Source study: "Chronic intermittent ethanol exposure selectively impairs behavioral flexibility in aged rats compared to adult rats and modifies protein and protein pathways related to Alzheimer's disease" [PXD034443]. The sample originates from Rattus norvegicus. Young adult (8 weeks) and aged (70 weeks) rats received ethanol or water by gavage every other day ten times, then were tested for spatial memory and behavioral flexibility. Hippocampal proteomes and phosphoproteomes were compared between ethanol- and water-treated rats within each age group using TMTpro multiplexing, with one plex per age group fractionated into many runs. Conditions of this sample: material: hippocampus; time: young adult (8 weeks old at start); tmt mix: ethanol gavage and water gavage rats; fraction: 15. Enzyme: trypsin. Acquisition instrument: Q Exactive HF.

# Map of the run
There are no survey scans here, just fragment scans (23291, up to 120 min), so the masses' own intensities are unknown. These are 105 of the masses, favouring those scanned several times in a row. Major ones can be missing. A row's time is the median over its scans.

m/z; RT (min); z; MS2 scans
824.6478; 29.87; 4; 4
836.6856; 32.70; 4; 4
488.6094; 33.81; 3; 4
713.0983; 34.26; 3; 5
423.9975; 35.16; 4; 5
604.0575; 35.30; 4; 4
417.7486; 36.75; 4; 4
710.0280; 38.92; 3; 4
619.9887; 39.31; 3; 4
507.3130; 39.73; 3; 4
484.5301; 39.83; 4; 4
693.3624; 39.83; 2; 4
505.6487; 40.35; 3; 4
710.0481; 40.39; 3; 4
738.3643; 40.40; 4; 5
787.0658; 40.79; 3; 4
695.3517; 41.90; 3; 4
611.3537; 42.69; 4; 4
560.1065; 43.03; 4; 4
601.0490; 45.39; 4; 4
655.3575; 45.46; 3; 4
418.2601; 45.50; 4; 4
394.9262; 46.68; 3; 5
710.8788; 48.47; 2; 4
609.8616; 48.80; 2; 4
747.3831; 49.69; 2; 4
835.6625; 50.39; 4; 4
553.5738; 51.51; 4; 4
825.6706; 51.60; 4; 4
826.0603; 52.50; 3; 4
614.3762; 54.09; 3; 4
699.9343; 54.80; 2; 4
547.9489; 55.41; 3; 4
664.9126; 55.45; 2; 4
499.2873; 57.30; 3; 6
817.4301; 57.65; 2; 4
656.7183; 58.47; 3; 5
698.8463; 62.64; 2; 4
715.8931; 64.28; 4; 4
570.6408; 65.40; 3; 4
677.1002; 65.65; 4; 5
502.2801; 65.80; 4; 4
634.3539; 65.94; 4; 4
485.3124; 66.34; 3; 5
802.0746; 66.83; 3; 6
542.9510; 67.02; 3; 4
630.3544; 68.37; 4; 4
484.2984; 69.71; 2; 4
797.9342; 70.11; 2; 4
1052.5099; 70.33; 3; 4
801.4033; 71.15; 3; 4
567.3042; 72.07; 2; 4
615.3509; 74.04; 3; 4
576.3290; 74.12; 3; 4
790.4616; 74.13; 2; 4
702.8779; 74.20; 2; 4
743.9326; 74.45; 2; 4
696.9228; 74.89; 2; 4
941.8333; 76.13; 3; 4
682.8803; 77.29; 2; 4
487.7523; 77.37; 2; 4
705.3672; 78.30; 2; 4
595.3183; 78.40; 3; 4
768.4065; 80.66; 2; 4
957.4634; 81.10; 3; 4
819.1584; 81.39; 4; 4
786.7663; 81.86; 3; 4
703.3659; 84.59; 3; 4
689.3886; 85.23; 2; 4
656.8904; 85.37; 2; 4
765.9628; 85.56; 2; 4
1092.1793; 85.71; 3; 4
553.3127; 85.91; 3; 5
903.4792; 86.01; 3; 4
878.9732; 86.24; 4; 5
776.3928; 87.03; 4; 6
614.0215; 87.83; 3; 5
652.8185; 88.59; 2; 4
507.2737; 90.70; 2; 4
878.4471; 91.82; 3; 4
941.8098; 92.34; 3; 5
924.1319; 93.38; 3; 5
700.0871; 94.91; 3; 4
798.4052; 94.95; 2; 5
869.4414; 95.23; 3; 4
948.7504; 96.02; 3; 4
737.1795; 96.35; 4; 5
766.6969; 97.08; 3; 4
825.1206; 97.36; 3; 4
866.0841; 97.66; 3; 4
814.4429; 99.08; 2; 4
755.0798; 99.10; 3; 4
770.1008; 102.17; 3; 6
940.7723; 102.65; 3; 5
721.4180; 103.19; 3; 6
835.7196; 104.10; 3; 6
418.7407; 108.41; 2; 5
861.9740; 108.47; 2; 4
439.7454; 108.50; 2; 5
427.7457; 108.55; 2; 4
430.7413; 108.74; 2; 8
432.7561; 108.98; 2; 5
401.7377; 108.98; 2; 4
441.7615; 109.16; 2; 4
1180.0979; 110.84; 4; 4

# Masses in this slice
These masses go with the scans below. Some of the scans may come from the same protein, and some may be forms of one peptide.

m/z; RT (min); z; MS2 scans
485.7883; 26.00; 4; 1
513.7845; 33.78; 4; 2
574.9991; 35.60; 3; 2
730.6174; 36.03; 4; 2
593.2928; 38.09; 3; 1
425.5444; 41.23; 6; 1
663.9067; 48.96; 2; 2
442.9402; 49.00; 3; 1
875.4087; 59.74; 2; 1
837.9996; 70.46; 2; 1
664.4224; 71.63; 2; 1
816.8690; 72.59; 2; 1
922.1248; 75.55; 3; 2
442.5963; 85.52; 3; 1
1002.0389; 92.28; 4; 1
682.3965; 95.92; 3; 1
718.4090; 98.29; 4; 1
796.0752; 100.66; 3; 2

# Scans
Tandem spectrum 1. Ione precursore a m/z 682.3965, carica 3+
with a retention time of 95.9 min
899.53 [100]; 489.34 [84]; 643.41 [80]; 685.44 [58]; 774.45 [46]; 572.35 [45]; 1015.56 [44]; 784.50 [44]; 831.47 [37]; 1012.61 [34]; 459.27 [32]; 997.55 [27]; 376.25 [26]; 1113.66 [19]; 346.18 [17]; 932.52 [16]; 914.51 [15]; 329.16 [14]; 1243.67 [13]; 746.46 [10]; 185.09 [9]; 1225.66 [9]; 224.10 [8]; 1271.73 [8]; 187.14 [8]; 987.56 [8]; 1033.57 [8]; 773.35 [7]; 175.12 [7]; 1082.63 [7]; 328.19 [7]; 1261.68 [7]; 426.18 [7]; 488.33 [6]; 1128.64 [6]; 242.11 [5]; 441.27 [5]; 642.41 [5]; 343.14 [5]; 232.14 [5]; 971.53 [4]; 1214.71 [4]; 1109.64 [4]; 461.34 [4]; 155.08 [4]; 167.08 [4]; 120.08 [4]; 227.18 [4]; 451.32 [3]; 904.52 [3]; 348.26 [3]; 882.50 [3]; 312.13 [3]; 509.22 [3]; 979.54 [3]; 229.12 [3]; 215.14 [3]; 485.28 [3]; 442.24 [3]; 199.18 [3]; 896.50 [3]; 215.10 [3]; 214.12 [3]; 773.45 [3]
Marked peaks:
175.12  y1
232.14  y2
346.18  y3
459.27  y4
572.35  y5
685.44  y6
784.50  y7
899.53  y8
1012.61  y9
1113.66  y10
1214.71  y11
1271.73  y12
376.25  b1
489.34  b2
643.41  b4
774.45  b5
831.47  b6
932.52  b7
1033.57  b8
1261.68  b10
329.16  y3-17
442.24  y4-17
882.50  y8-17
914.51  b7-18
1015.56  b8-18
1128.64  b9-18
1243.67  b10-18
348.26  a1
461.34  a2
746.46  a5
904.52  a7
155.08  int PG
187.14  int TI-28
199.18  int IL-28
215.10  int DV
215.14  int TI
227.18  int IL
229.12  int ID
328.19  int IDV
343.14  int PGMG
441.27  int IDVI
Interpretation: [+304.2071]-ALPGMGTTIDVILINGR
Reliability: near certain
Not ruled out: n/a
From: Eukaryotic translation initiation factor 5B (Eif5b, B2GUV7)

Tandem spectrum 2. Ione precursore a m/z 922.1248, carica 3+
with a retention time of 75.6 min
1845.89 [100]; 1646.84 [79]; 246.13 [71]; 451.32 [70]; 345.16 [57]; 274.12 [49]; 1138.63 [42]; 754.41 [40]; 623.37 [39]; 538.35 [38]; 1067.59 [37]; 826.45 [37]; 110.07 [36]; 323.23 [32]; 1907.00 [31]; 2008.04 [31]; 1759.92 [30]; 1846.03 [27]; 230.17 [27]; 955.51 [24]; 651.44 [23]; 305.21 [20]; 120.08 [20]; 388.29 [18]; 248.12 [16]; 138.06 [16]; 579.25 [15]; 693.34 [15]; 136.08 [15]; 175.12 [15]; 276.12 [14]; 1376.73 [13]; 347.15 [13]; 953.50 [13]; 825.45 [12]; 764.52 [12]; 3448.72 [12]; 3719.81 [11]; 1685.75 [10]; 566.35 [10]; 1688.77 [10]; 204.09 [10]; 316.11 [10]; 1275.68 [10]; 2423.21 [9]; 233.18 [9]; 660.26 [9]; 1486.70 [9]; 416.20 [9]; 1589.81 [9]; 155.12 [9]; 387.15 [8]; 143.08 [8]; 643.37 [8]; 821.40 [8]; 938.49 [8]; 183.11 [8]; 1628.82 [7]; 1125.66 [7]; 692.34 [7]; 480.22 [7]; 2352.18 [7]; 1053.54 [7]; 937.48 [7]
Marked peaks:
451.32  y1
566.35  y2
623.37  y3
754.41  y4
825.45  y5
953.50  y6
274.12  b2
345.16  b3
416.20  b4
660.26  b6
246.13  a2
316.11  int AED
387.15  int AAED
110.07  imm(H)
120.08  imm(F)
305.21  whole tag
Interpretation: C[+57.0215]LAAEDVTFIGPDTHAIQAMGDK[+304.2071]
Reliability: very likely
Not ruled out: n/a
From: Propionyl-CoA carboxylase alpha chain, mitochondrial (Pcca, P14882)

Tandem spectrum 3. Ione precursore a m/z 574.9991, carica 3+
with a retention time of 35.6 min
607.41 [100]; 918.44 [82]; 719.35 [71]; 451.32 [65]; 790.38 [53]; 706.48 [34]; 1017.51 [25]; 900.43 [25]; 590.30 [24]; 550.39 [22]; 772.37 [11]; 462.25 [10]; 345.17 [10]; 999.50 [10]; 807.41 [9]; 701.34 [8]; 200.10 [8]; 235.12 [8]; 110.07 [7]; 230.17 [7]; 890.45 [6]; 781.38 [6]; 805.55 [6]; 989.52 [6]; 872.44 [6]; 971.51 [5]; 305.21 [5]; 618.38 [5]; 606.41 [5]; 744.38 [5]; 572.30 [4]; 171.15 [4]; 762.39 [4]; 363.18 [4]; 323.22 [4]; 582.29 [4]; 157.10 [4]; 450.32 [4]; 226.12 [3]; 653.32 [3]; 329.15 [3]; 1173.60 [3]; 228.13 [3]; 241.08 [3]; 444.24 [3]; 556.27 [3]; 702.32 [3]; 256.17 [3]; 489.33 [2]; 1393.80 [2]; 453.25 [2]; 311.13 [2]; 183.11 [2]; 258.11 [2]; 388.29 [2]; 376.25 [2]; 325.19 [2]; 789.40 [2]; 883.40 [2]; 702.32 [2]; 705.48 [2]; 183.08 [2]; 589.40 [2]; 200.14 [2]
Marked peaks:
451.32  y1
550.39  y2
607.41  y3
706.48  y4
805.55  y5
235.12  b2
363.18  b3
462.25  b4
590.30  b5
719.35  b6
790.38  b7
918.44  b8
1017.51  b9
1173.60  b11
589.40  y3-18
345.17  b3-18
444.24  b4-18
572.30  b5-18
701.34  b6-18
702.32  b6-17
772.37  b7-18
900.43  b8-18
999.50  b9-18
762.39  a7
890.45  a8
989.52  a9
157.10  int VG
200.10  int AQ
200.14  int QV-28
226.12  int PQ
228.13  int QV
256.17  int VVG
258.11  int QE
311.13  int QEA-18
325.19  int PQV
329.15  int QEA
453.25  int PQVQ
582.29  int PQVQE
653.32  int PQVQEA
110.07  imm(H)
305.21  whole tag
Interpretation: HPQVQEAQVVGVK[+304.2071]
Reliability: near certain
Not ruled out: n/a
From: Medium-chain acyl-CoA ligase ACSF2, mitochondrial (Acsf2, Q499N5)

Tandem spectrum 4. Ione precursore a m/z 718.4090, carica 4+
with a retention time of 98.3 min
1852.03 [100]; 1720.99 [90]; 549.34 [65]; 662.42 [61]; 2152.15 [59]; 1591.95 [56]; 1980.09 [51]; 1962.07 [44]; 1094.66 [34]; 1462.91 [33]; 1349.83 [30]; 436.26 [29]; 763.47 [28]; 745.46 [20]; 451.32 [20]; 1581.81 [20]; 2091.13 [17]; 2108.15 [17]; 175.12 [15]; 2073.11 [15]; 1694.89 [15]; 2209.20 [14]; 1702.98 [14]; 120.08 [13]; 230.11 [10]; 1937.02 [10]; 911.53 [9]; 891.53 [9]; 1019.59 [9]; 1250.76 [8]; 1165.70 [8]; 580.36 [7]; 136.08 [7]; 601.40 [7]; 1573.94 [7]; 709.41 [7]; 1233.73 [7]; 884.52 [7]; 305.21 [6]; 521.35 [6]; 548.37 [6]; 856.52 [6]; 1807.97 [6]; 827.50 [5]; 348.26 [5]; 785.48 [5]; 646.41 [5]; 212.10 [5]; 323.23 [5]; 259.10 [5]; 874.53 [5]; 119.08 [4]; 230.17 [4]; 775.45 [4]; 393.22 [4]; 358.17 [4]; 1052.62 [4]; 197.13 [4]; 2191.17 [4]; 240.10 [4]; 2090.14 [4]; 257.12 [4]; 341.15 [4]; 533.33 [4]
Marked peaks:
175.12  y1
601.40  y5
827.50  y7
884.52  y8
1094.66  y10
1250.76  y11
1349.83  y12
1462.91  y13
1591.95  y14
1720.99  y15
1852.03  y16
1980.09  y17
2108.15  y18
2209.20  y19
436.26  b1
549.34  b2
662.42  b3
763.47  b4
891.53  b5
1019.59  b6
1233.73  y11-17
1573.94  y14-18
1702.98  y15-18
1962.07  y17-18
2090.14  y18-18
2091.13  y18-17
2191.17  y19-18
745.46  b4-18
521.35  a2
212.10  int TQ-18
230.11  int TQ
257.12  int QQ
358.17  int TQQ
305.21  whole tag
Interpretation: [+304.2071]-MIITQQMEEIVRPLGPESLLLR
Reliability: near certain
Not ruled out: n/a
From: Phospholipid-transporting ATPase (Atp11b, A0A8I6ATU1)

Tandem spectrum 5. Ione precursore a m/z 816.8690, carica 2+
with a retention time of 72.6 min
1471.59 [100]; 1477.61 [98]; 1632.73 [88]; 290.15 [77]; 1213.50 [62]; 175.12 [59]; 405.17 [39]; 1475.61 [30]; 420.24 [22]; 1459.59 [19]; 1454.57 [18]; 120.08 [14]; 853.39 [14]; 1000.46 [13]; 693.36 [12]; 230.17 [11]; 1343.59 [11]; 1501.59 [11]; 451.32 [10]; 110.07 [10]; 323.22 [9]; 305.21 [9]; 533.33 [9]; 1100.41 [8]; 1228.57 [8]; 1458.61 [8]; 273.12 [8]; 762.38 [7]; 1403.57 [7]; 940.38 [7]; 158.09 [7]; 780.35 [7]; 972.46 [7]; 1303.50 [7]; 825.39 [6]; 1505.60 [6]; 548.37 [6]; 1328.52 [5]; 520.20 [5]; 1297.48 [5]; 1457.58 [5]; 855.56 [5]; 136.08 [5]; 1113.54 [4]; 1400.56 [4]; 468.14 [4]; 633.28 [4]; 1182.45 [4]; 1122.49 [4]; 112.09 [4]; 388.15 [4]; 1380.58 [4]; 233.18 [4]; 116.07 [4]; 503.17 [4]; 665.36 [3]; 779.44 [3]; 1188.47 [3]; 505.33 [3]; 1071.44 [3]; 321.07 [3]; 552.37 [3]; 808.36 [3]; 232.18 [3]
Marked peaks:
175.12  y1
290.15  y2
405.17  y3
520.20  y4
633.28  y5
780.35  y6
940.38  y7
1100.41  y8
1213.50  y9
420.24  b1
533.33  b2
693.36  b3
853.39  b4
1000.46  b5
1113.54  b6
1228.57  b7
1343.59  b8
158.09  y1-17
273.12  y2-17
388.15  y3-17
503.17  y4-17
505.33  a2
665.36  a3
825.39  a4
972.46  a5
808.36  precursor-17^2
1632.73  precursor
321.07  int C[+57.0215]C[+57.0215]
468.14  int C[+57.0215]C[+57.0215]F
112.09  imm(R-17)
120.08  imm(F)
305.21  whole tag
Interpretation: [+304.2071]-DLC[+57.0215]C[+57.0215]FLDDDR
Reliability: near certain
Not ruled out: n/a
From: Coiled-coil domain containing 85A (Ccdc85a, A0ABK0LS67)

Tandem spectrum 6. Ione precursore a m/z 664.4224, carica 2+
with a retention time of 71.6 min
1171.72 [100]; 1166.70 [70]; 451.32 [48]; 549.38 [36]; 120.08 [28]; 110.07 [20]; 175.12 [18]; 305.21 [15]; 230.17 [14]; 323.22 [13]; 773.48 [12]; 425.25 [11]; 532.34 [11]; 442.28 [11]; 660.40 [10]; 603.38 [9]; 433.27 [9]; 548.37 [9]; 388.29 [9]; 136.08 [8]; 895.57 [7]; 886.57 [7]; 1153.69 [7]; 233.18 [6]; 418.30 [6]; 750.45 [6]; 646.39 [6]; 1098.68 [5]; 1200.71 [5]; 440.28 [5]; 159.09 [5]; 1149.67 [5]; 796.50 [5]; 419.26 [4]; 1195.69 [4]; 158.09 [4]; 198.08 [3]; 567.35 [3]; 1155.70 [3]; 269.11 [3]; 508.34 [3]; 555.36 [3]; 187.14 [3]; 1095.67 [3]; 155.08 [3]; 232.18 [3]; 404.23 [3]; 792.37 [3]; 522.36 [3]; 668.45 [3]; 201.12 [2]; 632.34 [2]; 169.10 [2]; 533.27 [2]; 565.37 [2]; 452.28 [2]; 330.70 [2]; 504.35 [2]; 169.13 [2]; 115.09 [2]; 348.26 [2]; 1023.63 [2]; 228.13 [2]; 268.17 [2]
Marked peaks:
175.12  y1
442.28  y4
555.36  y5
668.45  y6
796.50  y7
895.57  y8
433.27  b1
532.34  b2
660.40  b3
773.48  b4
886.57  b5
158.09  y1-17
425.25  y4-17
504.35  a2
305.21  whole tag
Interpretation: [+304.2071]-QVQLLPGLR
Reliability: near certain
Not ruled out: n/a
From: Nucleotide exchange factor SIL1 (Sil1, Q6P6S4)

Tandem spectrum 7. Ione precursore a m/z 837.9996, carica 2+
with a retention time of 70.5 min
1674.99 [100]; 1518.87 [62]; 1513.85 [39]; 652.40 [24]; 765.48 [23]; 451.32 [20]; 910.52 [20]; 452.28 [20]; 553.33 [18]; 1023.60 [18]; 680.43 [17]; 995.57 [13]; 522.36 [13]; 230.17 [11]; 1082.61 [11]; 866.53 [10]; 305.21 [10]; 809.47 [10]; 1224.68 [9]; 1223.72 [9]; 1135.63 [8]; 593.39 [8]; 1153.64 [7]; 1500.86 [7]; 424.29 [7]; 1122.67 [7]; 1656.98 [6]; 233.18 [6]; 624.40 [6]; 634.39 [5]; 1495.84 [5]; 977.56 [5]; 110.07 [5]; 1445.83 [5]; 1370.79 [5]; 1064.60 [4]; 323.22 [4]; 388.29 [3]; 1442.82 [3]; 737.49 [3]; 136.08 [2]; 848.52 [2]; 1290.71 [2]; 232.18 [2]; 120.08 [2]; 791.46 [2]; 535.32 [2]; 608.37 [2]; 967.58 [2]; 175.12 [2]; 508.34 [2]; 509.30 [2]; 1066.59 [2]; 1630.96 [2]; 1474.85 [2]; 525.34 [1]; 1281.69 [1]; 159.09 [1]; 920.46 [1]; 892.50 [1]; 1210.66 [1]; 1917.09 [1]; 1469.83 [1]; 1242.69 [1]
Marked peaks:
451.32  y1
522.36  y2
593.39  y3
680.43  y4
809.47  y5
910.52  y6
1023.60  y7
1122.67  y8
1223.72  y9
452.28  b1
553.33  b2
652.40  b3
765.48  b4
866.53  b5
995.57  b6
1082.61  b7
1153.64  b8
1224.68  b9
791.46  y5-18
892.50  y6-18
535.32  b2-18
634.39  b3-18
848.52  b5-18
977.56  b6-18
1064.60  b7-18
1135.63  b8-18
424.29  a1
525.34  a2
624.40  a3
737.49  a4
967.58  a6
1674.99  precursor
120.08  imm(F)
305.21  whole tag
Interpretation: [+304.2071]-FTVLTESAAK[+304.2071]
Reliability: near certain
Not ruled out: n/a
From: Neurofilament light polypeptide (Nefl, P19527)

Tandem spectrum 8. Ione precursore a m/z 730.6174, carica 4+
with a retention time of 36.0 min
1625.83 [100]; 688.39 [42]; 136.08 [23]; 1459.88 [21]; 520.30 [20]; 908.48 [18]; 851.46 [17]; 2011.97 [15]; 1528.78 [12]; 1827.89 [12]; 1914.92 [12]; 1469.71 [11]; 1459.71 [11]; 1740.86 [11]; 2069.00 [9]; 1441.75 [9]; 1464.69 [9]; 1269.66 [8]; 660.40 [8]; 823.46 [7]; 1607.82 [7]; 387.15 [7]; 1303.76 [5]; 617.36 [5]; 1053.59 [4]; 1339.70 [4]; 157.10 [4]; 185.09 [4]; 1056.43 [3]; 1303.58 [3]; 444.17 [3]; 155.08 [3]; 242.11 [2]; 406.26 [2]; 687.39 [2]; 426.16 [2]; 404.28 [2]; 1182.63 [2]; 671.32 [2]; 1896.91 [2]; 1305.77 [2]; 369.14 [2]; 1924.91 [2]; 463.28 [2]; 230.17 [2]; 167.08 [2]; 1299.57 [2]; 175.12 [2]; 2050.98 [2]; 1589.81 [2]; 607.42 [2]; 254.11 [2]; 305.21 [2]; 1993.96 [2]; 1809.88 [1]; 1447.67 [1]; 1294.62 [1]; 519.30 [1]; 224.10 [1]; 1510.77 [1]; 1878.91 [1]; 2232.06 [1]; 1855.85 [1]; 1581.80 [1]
Marked peaks:
175.12  y1
607.42  y2
1053.59  y6
1182.63  y7
1269.66  y8
1441.75  y10
1528.78  y11
1625.83  y12
1740.86  y13
1827.89  y14
1914.92  y15
2011.97  y16
671.32  y16^3
2069.00  y17
2232.06  y18
406.26  b1
463.28  b2
520.30  b3
617.36  b4
688.39  b5
851.46  b6
908.48  b7
1294.62  b11
1510.77  y11-18
1607.82  y12-18
1809.88  y14-18
1896.91  y15-18
1993.96  y16-18
2050.98  y17-18
660.40  a5
823.46  a6
155.08  int GP
157.10  int PS-28
167.08  int PS-18
185.09  int PS
224.10  int GPS-18
242.11  int GPS
387.15  int PSSD
136.08  imm(Y)
305.21  whole tag
Interpretation: [+304.2071]-TGGPAYGPSSDPSTASETESEK[+304.2071]R
Reliability: near certain
Not ruled out: n/a
From: FMR1 autosomal homolog 2 (Fxr2, A0A8J8YNR6)

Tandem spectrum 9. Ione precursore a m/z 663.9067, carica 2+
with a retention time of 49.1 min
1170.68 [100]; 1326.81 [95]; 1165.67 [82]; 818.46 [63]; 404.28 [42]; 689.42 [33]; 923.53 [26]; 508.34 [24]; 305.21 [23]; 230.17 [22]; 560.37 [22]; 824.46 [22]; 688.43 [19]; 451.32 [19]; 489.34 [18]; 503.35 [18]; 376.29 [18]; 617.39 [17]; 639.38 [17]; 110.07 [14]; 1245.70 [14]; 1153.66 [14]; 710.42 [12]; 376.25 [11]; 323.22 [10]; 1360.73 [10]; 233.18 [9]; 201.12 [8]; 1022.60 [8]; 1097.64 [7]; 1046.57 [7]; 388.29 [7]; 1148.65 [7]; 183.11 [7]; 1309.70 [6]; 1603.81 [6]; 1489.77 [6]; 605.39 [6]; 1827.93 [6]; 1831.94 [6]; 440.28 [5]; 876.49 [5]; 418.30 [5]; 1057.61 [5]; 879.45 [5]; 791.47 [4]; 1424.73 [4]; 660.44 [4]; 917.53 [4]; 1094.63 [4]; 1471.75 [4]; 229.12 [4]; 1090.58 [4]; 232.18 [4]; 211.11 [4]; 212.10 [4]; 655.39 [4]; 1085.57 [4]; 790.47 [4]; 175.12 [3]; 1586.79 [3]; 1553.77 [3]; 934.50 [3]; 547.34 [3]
Marked peaks:
451.32  y1
508.34  y2
639.38  y3
710.42  y4
824.46  y5
923.53  y6
404.28  b1
503.35  b2
617.39  b3
688.43  b4
876.49  b6
376.29  a1
660.44  a4
655.39  precursor-17^2
1326.81  precursor
305.21  whole tag
Interpretation: [+304.2071]-VVNAMGK[+304.2071]
Reliability: near certain
Not ruled out: n/a
From: LIM and senescent cell antigen-like-containing domain protein (RGD1560732_predicted, A6K3T2)

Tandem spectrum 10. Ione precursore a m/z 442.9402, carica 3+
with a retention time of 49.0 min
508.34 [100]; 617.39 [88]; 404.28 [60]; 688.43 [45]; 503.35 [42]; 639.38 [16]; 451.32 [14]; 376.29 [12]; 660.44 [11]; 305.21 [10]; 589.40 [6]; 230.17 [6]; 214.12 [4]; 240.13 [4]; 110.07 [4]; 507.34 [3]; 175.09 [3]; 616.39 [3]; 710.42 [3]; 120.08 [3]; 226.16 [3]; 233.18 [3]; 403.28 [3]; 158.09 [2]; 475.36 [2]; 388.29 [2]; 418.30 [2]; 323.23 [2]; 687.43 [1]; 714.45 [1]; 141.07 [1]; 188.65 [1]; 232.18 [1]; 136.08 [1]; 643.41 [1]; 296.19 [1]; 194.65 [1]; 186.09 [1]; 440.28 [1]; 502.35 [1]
Same neutral mass as scan 9, in a different charge state and at about the same time. Recurring here: that scan's b1, b2, b3, b4, y1, y2, y3 and y4.
Marked peaks:
451.32  y1
226.16  y1^2
508.34  y2
639.38  y3
710.42  y4
404.28  b1
503.35  b2
617.39  b3
688.43  b4
376.29  a1
475.36  a2
589.40  a3
660.44  a4
158.09  int NA-28
186.09  int NA
214.12  int VN
305.21  whole tag
Interpretation: [+304.2071]-VVNAMGK[+304.2071]
Reliability: near certain
Not ruled out: n/a
From: LIM and senescent cell antigen-like-containing domain protein (RGD1560732_predicted, A6K3T2)

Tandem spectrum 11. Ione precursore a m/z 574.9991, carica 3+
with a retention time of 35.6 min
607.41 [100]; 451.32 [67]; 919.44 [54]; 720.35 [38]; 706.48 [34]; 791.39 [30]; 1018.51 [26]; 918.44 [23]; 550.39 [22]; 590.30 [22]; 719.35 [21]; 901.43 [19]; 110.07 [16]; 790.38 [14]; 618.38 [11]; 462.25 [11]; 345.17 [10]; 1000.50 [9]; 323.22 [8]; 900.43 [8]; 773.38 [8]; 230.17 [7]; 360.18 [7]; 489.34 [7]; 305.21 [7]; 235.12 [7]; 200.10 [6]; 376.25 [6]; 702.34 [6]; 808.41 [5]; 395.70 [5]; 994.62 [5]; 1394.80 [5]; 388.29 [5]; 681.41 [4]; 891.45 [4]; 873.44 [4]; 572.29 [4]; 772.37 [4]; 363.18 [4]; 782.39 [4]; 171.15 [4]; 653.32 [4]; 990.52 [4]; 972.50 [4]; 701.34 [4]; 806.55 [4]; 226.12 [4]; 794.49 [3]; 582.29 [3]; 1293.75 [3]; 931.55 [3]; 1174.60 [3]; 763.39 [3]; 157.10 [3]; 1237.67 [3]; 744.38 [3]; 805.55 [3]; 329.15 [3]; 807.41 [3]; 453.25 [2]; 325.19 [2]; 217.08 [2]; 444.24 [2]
The same precursor as scan 3 and at about the same time. The peaks in common include scan 3's b6, b7, b8, y1, y2, y3, y4 and y5.
Marked peaks:
451.32  y1
550.39  y2
607.41  y3
706.48  y4
805.55  y5
235.12  b2
363.18  b3
462.25  b4
590.30  b5
719.35  b6
360.18  b6^2
790.38  b7
395.70  b7^2
918.44  b8
345.17  b3-18
444.24  b4-18
572.29  b5-18
701.34  b6-18
772.37  b7-18
900.43  b8-18
157.10  int VG
200.10  int AQ
226.12  int PQ
325.19  int PQV
329.15  int QEA
453.25  int PQVQ
582.29  int PQVQE
653.32  int PQVQEA
110.07  imm(H)
305.21  whole tag
Interpretation: HPQVQEAQVVGVK[+304.2071]
Reliability: near certain
Not ruled out: n/a
From: Medium-chain acyl-CoA ligase ACSF2, mitochondrial (Acsf2, Q499N5)

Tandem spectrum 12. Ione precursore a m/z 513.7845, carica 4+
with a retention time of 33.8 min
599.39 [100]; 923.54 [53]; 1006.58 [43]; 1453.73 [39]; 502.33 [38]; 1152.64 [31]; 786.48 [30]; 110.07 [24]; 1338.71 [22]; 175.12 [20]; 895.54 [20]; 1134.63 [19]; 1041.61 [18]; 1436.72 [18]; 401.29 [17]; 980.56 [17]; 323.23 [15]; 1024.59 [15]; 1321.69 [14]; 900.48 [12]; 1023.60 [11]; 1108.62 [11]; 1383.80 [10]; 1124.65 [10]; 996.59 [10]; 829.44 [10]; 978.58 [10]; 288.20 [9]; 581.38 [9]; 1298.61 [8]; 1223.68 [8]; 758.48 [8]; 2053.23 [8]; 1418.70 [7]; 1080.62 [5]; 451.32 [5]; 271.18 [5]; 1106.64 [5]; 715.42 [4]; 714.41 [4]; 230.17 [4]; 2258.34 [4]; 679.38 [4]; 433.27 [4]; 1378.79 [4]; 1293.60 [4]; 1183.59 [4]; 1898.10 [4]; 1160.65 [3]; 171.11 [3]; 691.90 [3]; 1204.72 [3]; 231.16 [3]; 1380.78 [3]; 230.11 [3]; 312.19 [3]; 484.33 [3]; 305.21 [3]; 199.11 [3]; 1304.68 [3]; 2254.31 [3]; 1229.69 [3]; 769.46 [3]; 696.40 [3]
Marked peaks:
175.12  y1
288.20  y2
401.29  y3
502.33  y4
599.39  y5
714.41  y6
829.44  y7
900.48  y8
231.16  b1^2
786.48  b4
923.54  b5
1024.59  b6
1152.64  b7
1223.68  b8
1338.71  b9
1453.73  b10
271.18  y2-17
484.33  y4-18
581.38  y5-18
696.40  y6-18
769.46  b4-17
1006.58  b6-18
1134.63  b7-18
1321.69  b9-17
1436.72  b10-17
758.48  a4
895.54  a5
996.59  a6
1124.65  a7
171.11  int PT-28
199.11  int PT
230.11  int TQ
312.19  int PTL
110.07  imm(H)
305.21  whole tag
Interpretation: [+304.2071]-RVPEHTQADDPTLLR
Reliability: near certain
Not ruled out: n/a
From: Translation initiation factor eIF2B subunit delta (Eif2b4, Q63186)

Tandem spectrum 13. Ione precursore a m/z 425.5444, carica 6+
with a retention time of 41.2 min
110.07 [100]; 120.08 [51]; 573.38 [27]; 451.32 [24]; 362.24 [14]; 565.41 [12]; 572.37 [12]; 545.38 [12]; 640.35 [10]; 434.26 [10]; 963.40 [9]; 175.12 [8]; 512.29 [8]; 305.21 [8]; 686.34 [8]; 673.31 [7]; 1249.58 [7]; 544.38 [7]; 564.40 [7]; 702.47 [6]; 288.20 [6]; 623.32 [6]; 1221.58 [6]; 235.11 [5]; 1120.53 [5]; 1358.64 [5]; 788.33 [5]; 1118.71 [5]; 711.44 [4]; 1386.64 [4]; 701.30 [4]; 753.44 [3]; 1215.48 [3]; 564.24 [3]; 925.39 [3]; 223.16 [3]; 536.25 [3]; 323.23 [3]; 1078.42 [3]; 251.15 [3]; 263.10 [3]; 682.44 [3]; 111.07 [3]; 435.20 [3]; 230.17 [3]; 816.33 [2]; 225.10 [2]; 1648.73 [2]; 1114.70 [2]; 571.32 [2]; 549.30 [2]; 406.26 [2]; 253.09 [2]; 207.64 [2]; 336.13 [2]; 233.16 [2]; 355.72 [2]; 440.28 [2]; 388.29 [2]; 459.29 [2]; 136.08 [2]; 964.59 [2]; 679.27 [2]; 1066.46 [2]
Marked peaks:
175.12  y1
288.20  y2
512.29  y4
640.35  y5
753.44  y6
434.26  b1
571.32  b2
686.34  b3
1120.53  b6
1249.58  b7
1386.64  b8
1648.73  b10
623.32  y5-17
406.26  a1
1221.58  a7
1358.64  a8
223.16  int HI-28
225.10  int SH
235.11  int FD-28
251.15  int HI
253.09  int HD
263.10  int FD
435.20  int DYR
564.24  int YRDE
110.07  imm(H)
120.08  imm(F)
136.08  imm(Y)
305.21  whole tag
Interpretation: [+304.2071]-EHDYRDEHFDFIQSHIR
Reliability: near certain
Not ruled out: n/a
From: Cytoplasmic dynein 1 light intermediate chain 1 (Dync1li1, Q9QXU8)

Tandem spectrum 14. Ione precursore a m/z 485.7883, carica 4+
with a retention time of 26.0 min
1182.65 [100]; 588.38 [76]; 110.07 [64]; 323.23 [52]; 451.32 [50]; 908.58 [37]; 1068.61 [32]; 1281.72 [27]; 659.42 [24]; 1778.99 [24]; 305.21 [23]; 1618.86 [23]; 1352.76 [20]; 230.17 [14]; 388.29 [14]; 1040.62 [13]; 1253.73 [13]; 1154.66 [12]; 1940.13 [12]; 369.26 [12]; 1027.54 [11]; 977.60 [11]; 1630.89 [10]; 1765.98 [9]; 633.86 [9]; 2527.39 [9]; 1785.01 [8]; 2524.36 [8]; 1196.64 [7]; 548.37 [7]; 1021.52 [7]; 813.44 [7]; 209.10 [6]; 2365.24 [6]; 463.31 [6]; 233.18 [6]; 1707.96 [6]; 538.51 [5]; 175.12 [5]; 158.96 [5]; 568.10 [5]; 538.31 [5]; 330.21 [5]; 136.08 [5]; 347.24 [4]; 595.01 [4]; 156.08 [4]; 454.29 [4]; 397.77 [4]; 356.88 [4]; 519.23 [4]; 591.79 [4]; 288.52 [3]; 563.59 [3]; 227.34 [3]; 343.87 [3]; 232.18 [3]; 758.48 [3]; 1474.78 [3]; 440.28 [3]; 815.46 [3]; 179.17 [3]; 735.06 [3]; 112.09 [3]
Marked peaks:
451.32  y1
588.38  y2
659.42  y3
330.21  y3^2
758.48  y4
369.26  b1^2
397.77  b2^2
908.58  b3
1068.61  b4
1182.65  b5
1281.72  b6
1352.76  b7
1040.62  a4
1154.66  a5
1253.73  a6
1940.13  precursor
209.10  int AH
110.07  imm(H)
305.21  whole tag
Interpretation: [+304.2071]-K[+304.2071]GNC[+57.0215]NVAHK[+304.2071]
Reliability: near certain
Not ruled out: n/a
From: ATP-sensitive inward rectifier potassium channel 11 (Kcnj11, P70673)

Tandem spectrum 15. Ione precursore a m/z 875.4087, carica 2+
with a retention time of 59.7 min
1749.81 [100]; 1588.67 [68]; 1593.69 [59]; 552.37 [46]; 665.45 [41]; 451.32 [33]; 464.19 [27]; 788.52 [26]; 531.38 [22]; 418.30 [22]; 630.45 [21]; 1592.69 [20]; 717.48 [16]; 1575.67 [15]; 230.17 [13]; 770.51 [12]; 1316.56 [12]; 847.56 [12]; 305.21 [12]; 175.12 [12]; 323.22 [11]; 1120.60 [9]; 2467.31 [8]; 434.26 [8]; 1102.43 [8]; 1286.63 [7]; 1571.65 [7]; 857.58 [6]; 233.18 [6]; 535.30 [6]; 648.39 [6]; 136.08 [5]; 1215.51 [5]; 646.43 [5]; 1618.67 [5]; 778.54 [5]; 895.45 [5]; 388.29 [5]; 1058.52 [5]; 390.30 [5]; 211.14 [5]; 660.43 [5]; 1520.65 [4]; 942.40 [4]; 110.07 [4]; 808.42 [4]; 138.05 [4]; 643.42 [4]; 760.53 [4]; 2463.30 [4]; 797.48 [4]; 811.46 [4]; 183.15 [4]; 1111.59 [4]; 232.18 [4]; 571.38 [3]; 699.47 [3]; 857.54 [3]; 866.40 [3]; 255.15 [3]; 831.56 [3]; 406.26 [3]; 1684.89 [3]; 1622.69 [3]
Marked peaks:
175.12  y1
464.19  y3
942.40  y7
1102.43  y8
1215.51  y9
1316.56  y10
434.26  b1
535.30  b2
648.39  b3
808.42  b4
895.45  b5
1058.52  b6
1286.63  b8
406.26  a1
866.40  precursor-18^2
1749.81  precursor
136.08  imm(Y)
305.21  whole tag
Interpretation: [+304.2071]-ETIC[+57.0215]SYLDC[+57.0215]ER
Reliability: very likely
Not ruled out: n/a
From: RING-type E3 ubiquitin transferase (Dzip3, D4A1V8)

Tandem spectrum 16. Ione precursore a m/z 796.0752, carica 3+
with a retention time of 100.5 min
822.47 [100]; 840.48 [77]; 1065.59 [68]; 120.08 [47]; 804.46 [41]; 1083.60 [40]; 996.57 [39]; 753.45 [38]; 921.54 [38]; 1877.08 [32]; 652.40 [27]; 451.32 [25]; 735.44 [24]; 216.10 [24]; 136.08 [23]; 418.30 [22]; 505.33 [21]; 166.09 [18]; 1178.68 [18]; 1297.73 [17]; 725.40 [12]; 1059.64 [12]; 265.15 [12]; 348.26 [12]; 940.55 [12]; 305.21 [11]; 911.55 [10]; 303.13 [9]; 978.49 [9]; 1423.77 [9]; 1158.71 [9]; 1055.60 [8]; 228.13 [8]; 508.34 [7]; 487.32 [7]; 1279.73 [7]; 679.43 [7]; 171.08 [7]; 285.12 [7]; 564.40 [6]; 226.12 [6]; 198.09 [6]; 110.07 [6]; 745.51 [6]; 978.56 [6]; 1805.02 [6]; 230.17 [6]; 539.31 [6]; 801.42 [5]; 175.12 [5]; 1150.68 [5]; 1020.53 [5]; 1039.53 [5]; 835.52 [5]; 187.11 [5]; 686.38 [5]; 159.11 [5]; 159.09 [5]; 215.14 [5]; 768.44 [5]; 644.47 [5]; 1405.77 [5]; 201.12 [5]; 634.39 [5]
Marked peaks:
166.09  y1
265.15  y2
418.30  b1
505.33  b2
652.40  b3
753.45  b4
840.48  b5
996.57  b7
1083.60  b8
1297.73  b10
487.32  b2-18
634.39  b3-18
735.44  b4-18
822.47  b5-18
921.54  b6-18
978.56  b7-18
1065.59  b8-18
1178.68  b9-18
1279.73  b10-18
1423.77  b12-18
1055.60  a8
159.11  int SV-28
187.11  int SV
198.09  int SQ-18
201.12  int SI
215.14  int IT
216.10  int SQ
228.13  int QV
285.12  int SQS-18
303.13  int SQS
120.08  imm(F)
136.08  imm(Y)
305.21  whole tag
Interpretation: [+304.2071]-LSFTSVGSITSGYSQSSQVF
Reliability: near certain
Not ruled out: n/a
From: Neurofilament light polypeptide (Nefl, P19527)

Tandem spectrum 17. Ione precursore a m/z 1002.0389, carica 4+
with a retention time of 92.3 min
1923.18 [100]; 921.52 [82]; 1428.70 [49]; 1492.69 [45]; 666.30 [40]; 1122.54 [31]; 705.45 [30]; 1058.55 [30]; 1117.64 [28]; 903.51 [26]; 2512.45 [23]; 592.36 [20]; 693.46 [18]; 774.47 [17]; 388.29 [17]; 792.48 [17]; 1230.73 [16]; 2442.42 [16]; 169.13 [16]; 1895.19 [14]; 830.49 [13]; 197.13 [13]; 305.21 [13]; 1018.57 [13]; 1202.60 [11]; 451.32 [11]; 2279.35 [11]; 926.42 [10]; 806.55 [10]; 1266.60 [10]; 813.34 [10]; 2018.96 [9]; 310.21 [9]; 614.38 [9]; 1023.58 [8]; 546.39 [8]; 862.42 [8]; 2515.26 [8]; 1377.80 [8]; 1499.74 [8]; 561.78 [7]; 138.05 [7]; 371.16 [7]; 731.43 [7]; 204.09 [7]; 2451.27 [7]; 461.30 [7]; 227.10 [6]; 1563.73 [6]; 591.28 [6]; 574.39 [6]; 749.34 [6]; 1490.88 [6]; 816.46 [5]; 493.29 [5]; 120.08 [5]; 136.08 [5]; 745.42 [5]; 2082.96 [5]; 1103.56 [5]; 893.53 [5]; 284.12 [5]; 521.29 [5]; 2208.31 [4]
Marked peaks:
666.30  y5
813.34  y6
926.42  y7
1122.54  y9
561.78  y9^2
1266.60  y11
1492.69  y13
1563.73  y14
2082.96  y19
2515.26  y20
493.29  b2
592.36  b3
705.45  b4
792.48  b5
921.52  b6
1018.57  b7
1117.64  b8
1230.73  b9
1377.80  b10
1490.88  b11
1923.18  b12
2208.31  b15
2279.35  b16
2442.42  b17
749.34  y6-64
862.42  y7-64
1058.55  y9-64
1202.60  y11-64
1428.70  y13-64
2018.96  y19-64
2451.27  y20-64
774.47  b5-18
903.51  b6-18
893.53  a6
1895.19  a12
169.13  int PV-28
197.13  int PV
227.10  int EP
284.12  int PEG
310.21  int PVL
371.16  int PEGS
546.39  int LK[+304.2071]
591.28  int PSTAYA
693.46  int FLK[+304.2071]
806.55  int LFLK[+304.2071]
120.08  imm(F)
136.08  imm(Y)
305.21  whole tag
Interpretation: [+304.2071]-STVLSEPVLFLK[+304.2071]PSTAYAPEGSPVLM[+15.9949]PAYC[+57.0215]R
Reliability: near certain
Not ruled out: n/a
From: Oxaloacetate tautomerase FAHD1, mitochondrial (Fahd1, Q6AYQ8)

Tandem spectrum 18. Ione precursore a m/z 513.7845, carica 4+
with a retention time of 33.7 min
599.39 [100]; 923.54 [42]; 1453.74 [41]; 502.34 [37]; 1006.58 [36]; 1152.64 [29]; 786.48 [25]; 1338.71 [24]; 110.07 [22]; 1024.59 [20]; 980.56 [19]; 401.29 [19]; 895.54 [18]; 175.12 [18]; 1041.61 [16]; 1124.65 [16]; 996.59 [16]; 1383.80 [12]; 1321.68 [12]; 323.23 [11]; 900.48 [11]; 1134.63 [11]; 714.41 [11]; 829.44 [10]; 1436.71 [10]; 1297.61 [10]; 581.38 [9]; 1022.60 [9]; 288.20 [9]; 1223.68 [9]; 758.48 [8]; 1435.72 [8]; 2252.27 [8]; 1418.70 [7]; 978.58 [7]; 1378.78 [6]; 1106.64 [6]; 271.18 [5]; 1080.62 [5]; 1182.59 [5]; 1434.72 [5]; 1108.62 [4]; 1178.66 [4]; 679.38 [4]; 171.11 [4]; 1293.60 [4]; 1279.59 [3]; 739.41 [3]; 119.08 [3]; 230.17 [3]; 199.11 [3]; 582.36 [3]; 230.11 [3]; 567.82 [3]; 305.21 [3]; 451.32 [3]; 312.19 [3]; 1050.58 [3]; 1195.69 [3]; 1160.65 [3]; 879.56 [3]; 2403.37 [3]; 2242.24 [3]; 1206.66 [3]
Same precursor as scan 12 and at about the same time. Shared peaks include scan 12's y1, y2, y3, y4, y5, y6, y7 and y8.
Marked peaks:
175.12  y1
288.20  y2
401.29  y3
502.34  y4
599.39  y5
714.41  y6
829.44  y7
900.48  y8
786.48  b4
923.54  b5
1024.59  b6
1152.64  b7
1223.68  b8
1338.71  b9
1453.74  b10
271.18  y2-17
581.38  y5-18
582.36  y5-17
1006.58  b6-18
1134.63  b7-18
567.82  b7-18^2
1206.66  b8-17
1321.68  b9-17
1435.72  b10-18
1436.71  b10-17
758.48  a4
895.54  a5
996.59  a6
1124.65  a7
1195.69  a8
171.11  int PT-28
199.11  int PT
230.11  int TQ
312.19  int PTL
110.07  imm(H)
305.21  whole tag
Interpretation: [+304.2071]-RVPEHTQADDPTLLR
Reliability: near certain
Not ruled out: n/a
From: Translation initiation factor eIF2B subunit delta (Eif2b4, Q63186)

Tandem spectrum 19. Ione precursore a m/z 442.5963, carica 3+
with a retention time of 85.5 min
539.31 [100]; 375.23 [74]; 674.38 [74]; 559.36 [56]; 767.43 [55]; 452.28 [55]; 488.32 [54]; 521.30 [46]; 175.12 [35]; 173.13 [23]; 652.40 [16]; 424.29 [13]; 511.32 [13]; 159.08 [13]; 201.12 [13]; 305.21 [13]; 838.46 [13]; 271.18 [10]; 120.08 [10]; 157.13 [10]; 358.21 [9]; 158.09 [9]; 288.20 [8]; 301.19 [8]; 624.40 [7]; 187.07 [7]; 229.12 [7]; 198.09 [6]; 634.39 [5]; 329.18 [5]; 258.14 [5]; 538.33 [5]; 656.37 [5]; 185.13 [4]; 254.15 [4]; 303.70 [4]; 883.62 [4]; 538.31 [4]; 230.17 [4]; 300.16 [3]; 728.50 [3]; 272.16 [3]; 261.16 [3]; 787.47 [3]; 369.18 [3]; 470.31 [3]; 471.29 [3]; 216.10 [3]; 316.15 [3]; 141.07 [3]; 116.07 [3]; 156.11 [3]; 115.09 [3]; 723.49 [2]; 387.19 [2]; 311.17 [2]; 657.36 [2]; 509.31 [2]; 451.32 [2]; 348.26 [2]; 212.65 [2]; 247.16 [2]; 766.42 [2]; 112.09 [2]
Marked peaks:
175.12  y1
288.20  y2
375.23  y3
488.32  y4
559.36  y5
674.38  y6
787.47  y7
452.28  b1
539.31  b2
652.40  b3
767.43  b4
838.46  b5
158.09  y1-17
271.18  y2-17
358.21  y3-17
470.31  y4-18
471.29  y4-17
656.37  y6-18
657.36  y6-17
329.18  y6-17^2
521.30  b2-18
634.39  b3-18
424.29  a1
511.32  a2
624.40  a3
157.13  int AL-28
159.08  int DA-28
173.13  int SL-28
185.13  int AL
187.07  int DA
201.12  int SL
229.12  int LD
254.15  int ALS-18
272.16  int ALS
300.16  int LDA
316.15  int SLD
387.19  int SLDA
112.09  imm(R-17)
120.08  imm(F)
305.21  whole tag
Interpretation: [+304.2071]-FSLDALSLR
Reliability: near certain
Not ruled out: n/a
From: Cytoplasmic dynein 1 light intermediate chain 1 (Dync1li1, Q9QXU8)

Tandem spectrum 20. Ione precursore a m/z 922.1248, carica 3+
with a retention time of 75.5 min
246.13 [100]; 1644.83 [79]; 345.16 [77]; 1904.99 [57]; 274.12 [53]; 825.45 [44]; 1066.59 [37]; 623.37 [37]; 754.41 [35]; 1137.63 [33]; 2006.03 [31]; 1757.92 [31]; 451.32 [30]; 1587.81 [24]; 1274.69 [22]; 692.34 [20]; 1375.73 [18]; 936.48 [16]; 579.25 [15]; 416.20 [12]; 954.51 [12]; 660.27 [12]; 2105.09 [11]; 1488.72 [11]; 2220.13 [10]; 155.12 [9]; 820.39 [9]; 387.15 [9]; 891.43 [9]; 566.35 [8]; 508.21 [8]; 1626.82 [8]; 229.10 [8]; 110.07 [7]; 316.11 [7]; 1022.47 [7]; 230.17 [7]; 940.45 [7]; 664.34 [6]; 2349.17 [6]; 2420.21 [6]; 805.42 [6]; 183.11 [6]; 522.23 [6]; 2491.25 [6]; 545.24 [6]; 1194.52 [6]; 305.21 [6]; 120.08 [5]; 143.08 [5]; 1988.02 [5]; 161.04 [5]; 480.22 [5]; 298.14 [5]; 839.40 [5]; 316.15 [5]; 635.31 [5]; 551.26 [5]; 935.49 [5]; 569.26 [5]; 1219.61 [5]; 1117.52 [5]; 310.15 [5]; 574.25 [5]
Same precursor as scan 2 and at about the same time. Recurring here: scan 2's b3, b4, b6, y1, y2, y3, y4 and y5.
Marked peaks:
451.32  y1
566.35  y2
623.37  y3
754.41  y4
825.45  y5
1066.59  y7
1137.63  y8
1274.69  y9
1375.73  y10
1587.81  y12
1644.83  y13
1757.92  y14
1904.99  y15
2006.03  y16
2105.09  y17
2220.13  y18
2349.17  y19
2420.21  y20
2491.25  y21
274.12  b2
345.16  b3
416.20  b4
545.24  b5
660.27  b6
935.49  y6-18
936.48  y6-17
1626.82  y13-18
1988.02  y16-18
246.13  a2
143.08  int AA
298.14  int DVT-18
310.15  int THA
316.11  int AED
316.15  int DVT
387.15  int AAED
522.23  int PDTHA
635.31  int PDTHAI
110.07  imm(H)
120.08  imm(F)
305.21  whole tag
Interpretation: C[+57.0215]LAAEDVTFIGPDTHAIQAMGDK[+304.2071]
Reliability: near certain
Not ruled out: n/a
From: Propionyl-CoA carboxylase alpha chain, mitochondrial (Pcca, P14882)

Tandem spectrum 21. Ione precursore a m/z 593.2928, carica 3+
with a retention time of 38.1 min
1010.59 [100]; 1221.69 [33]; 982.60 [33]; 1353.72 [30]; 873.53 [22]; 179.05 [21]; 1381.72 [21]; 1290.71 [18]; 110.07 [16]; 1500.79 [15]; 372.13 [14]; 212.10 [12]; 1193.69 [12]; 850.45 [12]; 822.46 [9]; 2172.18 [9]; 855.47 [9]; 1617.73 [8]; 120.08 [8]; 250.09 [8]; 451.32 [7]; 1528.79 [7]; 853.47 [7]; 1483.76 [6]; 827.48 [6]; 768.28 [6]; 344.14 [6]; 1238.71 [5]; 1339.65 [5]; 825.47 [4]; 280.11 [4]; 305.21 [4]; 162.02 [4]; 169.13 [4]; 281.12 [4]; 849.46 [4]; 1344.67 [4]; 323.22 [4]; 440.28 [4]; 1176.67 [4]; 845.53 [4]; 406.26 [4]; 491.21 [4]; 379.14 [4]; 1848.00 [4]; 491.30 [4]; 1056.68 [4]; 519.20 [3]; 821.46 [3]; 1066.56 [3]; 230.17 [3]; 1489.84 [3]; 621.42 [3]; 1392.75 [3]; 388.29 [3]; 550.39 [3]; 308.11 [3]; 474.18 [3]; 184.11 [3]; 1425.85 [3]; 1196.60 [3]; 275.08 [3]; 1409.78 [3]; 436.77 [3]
Marked peaks: nothing assigned
Interpretation: unassigned

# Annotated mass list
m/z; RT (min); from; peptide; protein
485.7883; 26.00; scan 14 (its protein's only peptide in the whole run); [+304.2071]-K[+304.2071]GNC[+57.0215]NVAHK[+304.2071]; Kcnj11 (rests on one peptide)
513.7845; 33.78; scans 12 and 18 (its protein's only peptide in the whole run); [+304.2071]-RVPEHTQADDPTLLR; Eif2b4 (rests on one peptide)
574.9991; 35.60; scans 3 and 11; HPQVQEAQVVGVK[+304.2071]; Acsf2
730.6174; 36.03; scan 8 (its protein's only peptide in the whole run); [+304.2071]-TGGPAYGPSSDPSTASETESEK[+304.2071]R; Fxr2 (rests on one peptide)
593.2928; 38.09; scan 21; unknown; -
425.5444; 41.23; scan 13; [+304.2071]-EHDYRDEHFDFIQSHIR; Dync1li1
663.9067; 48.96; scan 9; [+304.2071]-VVNAMGK[+304.2071]; LIM and senescent cell antigen-like-containing domain protein (A6K3T2)
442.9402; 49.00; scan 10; [+304.2071]-VVNAMGK[+304.2071]; LIM and senescent cell antigen-like-containing domain protein (A6K3T2)
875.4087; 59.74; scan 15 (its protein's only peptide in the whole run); [+304.2071]-ETIC[+57.0215]SYLDC[+57.0215]ER; Dzip3 (rests on one peptide)
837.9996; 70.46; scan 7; [+304.2071]-FTVLTESAAK[+304.2071]; Nefl
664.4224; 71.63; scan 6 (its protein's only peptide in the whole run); [+304.2071]-QVQLLPGLR; Sil1 (rests on one peptide)
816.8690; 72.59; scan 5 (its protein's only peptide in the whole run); [+304.2071]-DLC[+57.0215]C[+57.0215]FLDDDR; Ccdc85a (rests on one peptide)
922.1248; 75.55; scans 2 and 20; C[+57.0215]LAAEDVTFIGPDTHAIQAMGDK[+304.2071]; Pcca
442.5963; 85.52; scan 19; [+304.2071]-FSLDALSLR; Dync1li1
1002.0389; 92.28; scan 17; [+304.2071]-STVLSEPVLFLK[+304.2071]PSTAYAPEGSPVLM[+15.9949]PAYC[+57.0215]R; Fahd1
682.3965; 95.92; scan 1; [+304.2071]-ALPGMGTTIDVILINGR; Eif5b
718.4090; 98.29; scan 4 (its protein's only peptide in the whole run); [+304.2071]-MIITQQMEEIVRPLGPESLLLR; Atp11b (rests on one peptide)
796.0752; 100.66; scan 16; [+304.2071]-LSFTSVGSITSGYSQSSQVF; Nefl

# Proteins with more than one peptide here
- Scans 7 and 16: 2 peptides of Neurofilament light polypeptide (Nefl, P19527). These scans cover residues 285-294 and 401-420 of its 542 residues.
- Scans 13 and 19: 2 peptides of Cytoplasmic dynein 1 light intermediate chain 1 (Dync1li1, Q9QXU8). These scans cover residues 134-142 and 256-272 of its 523 residues.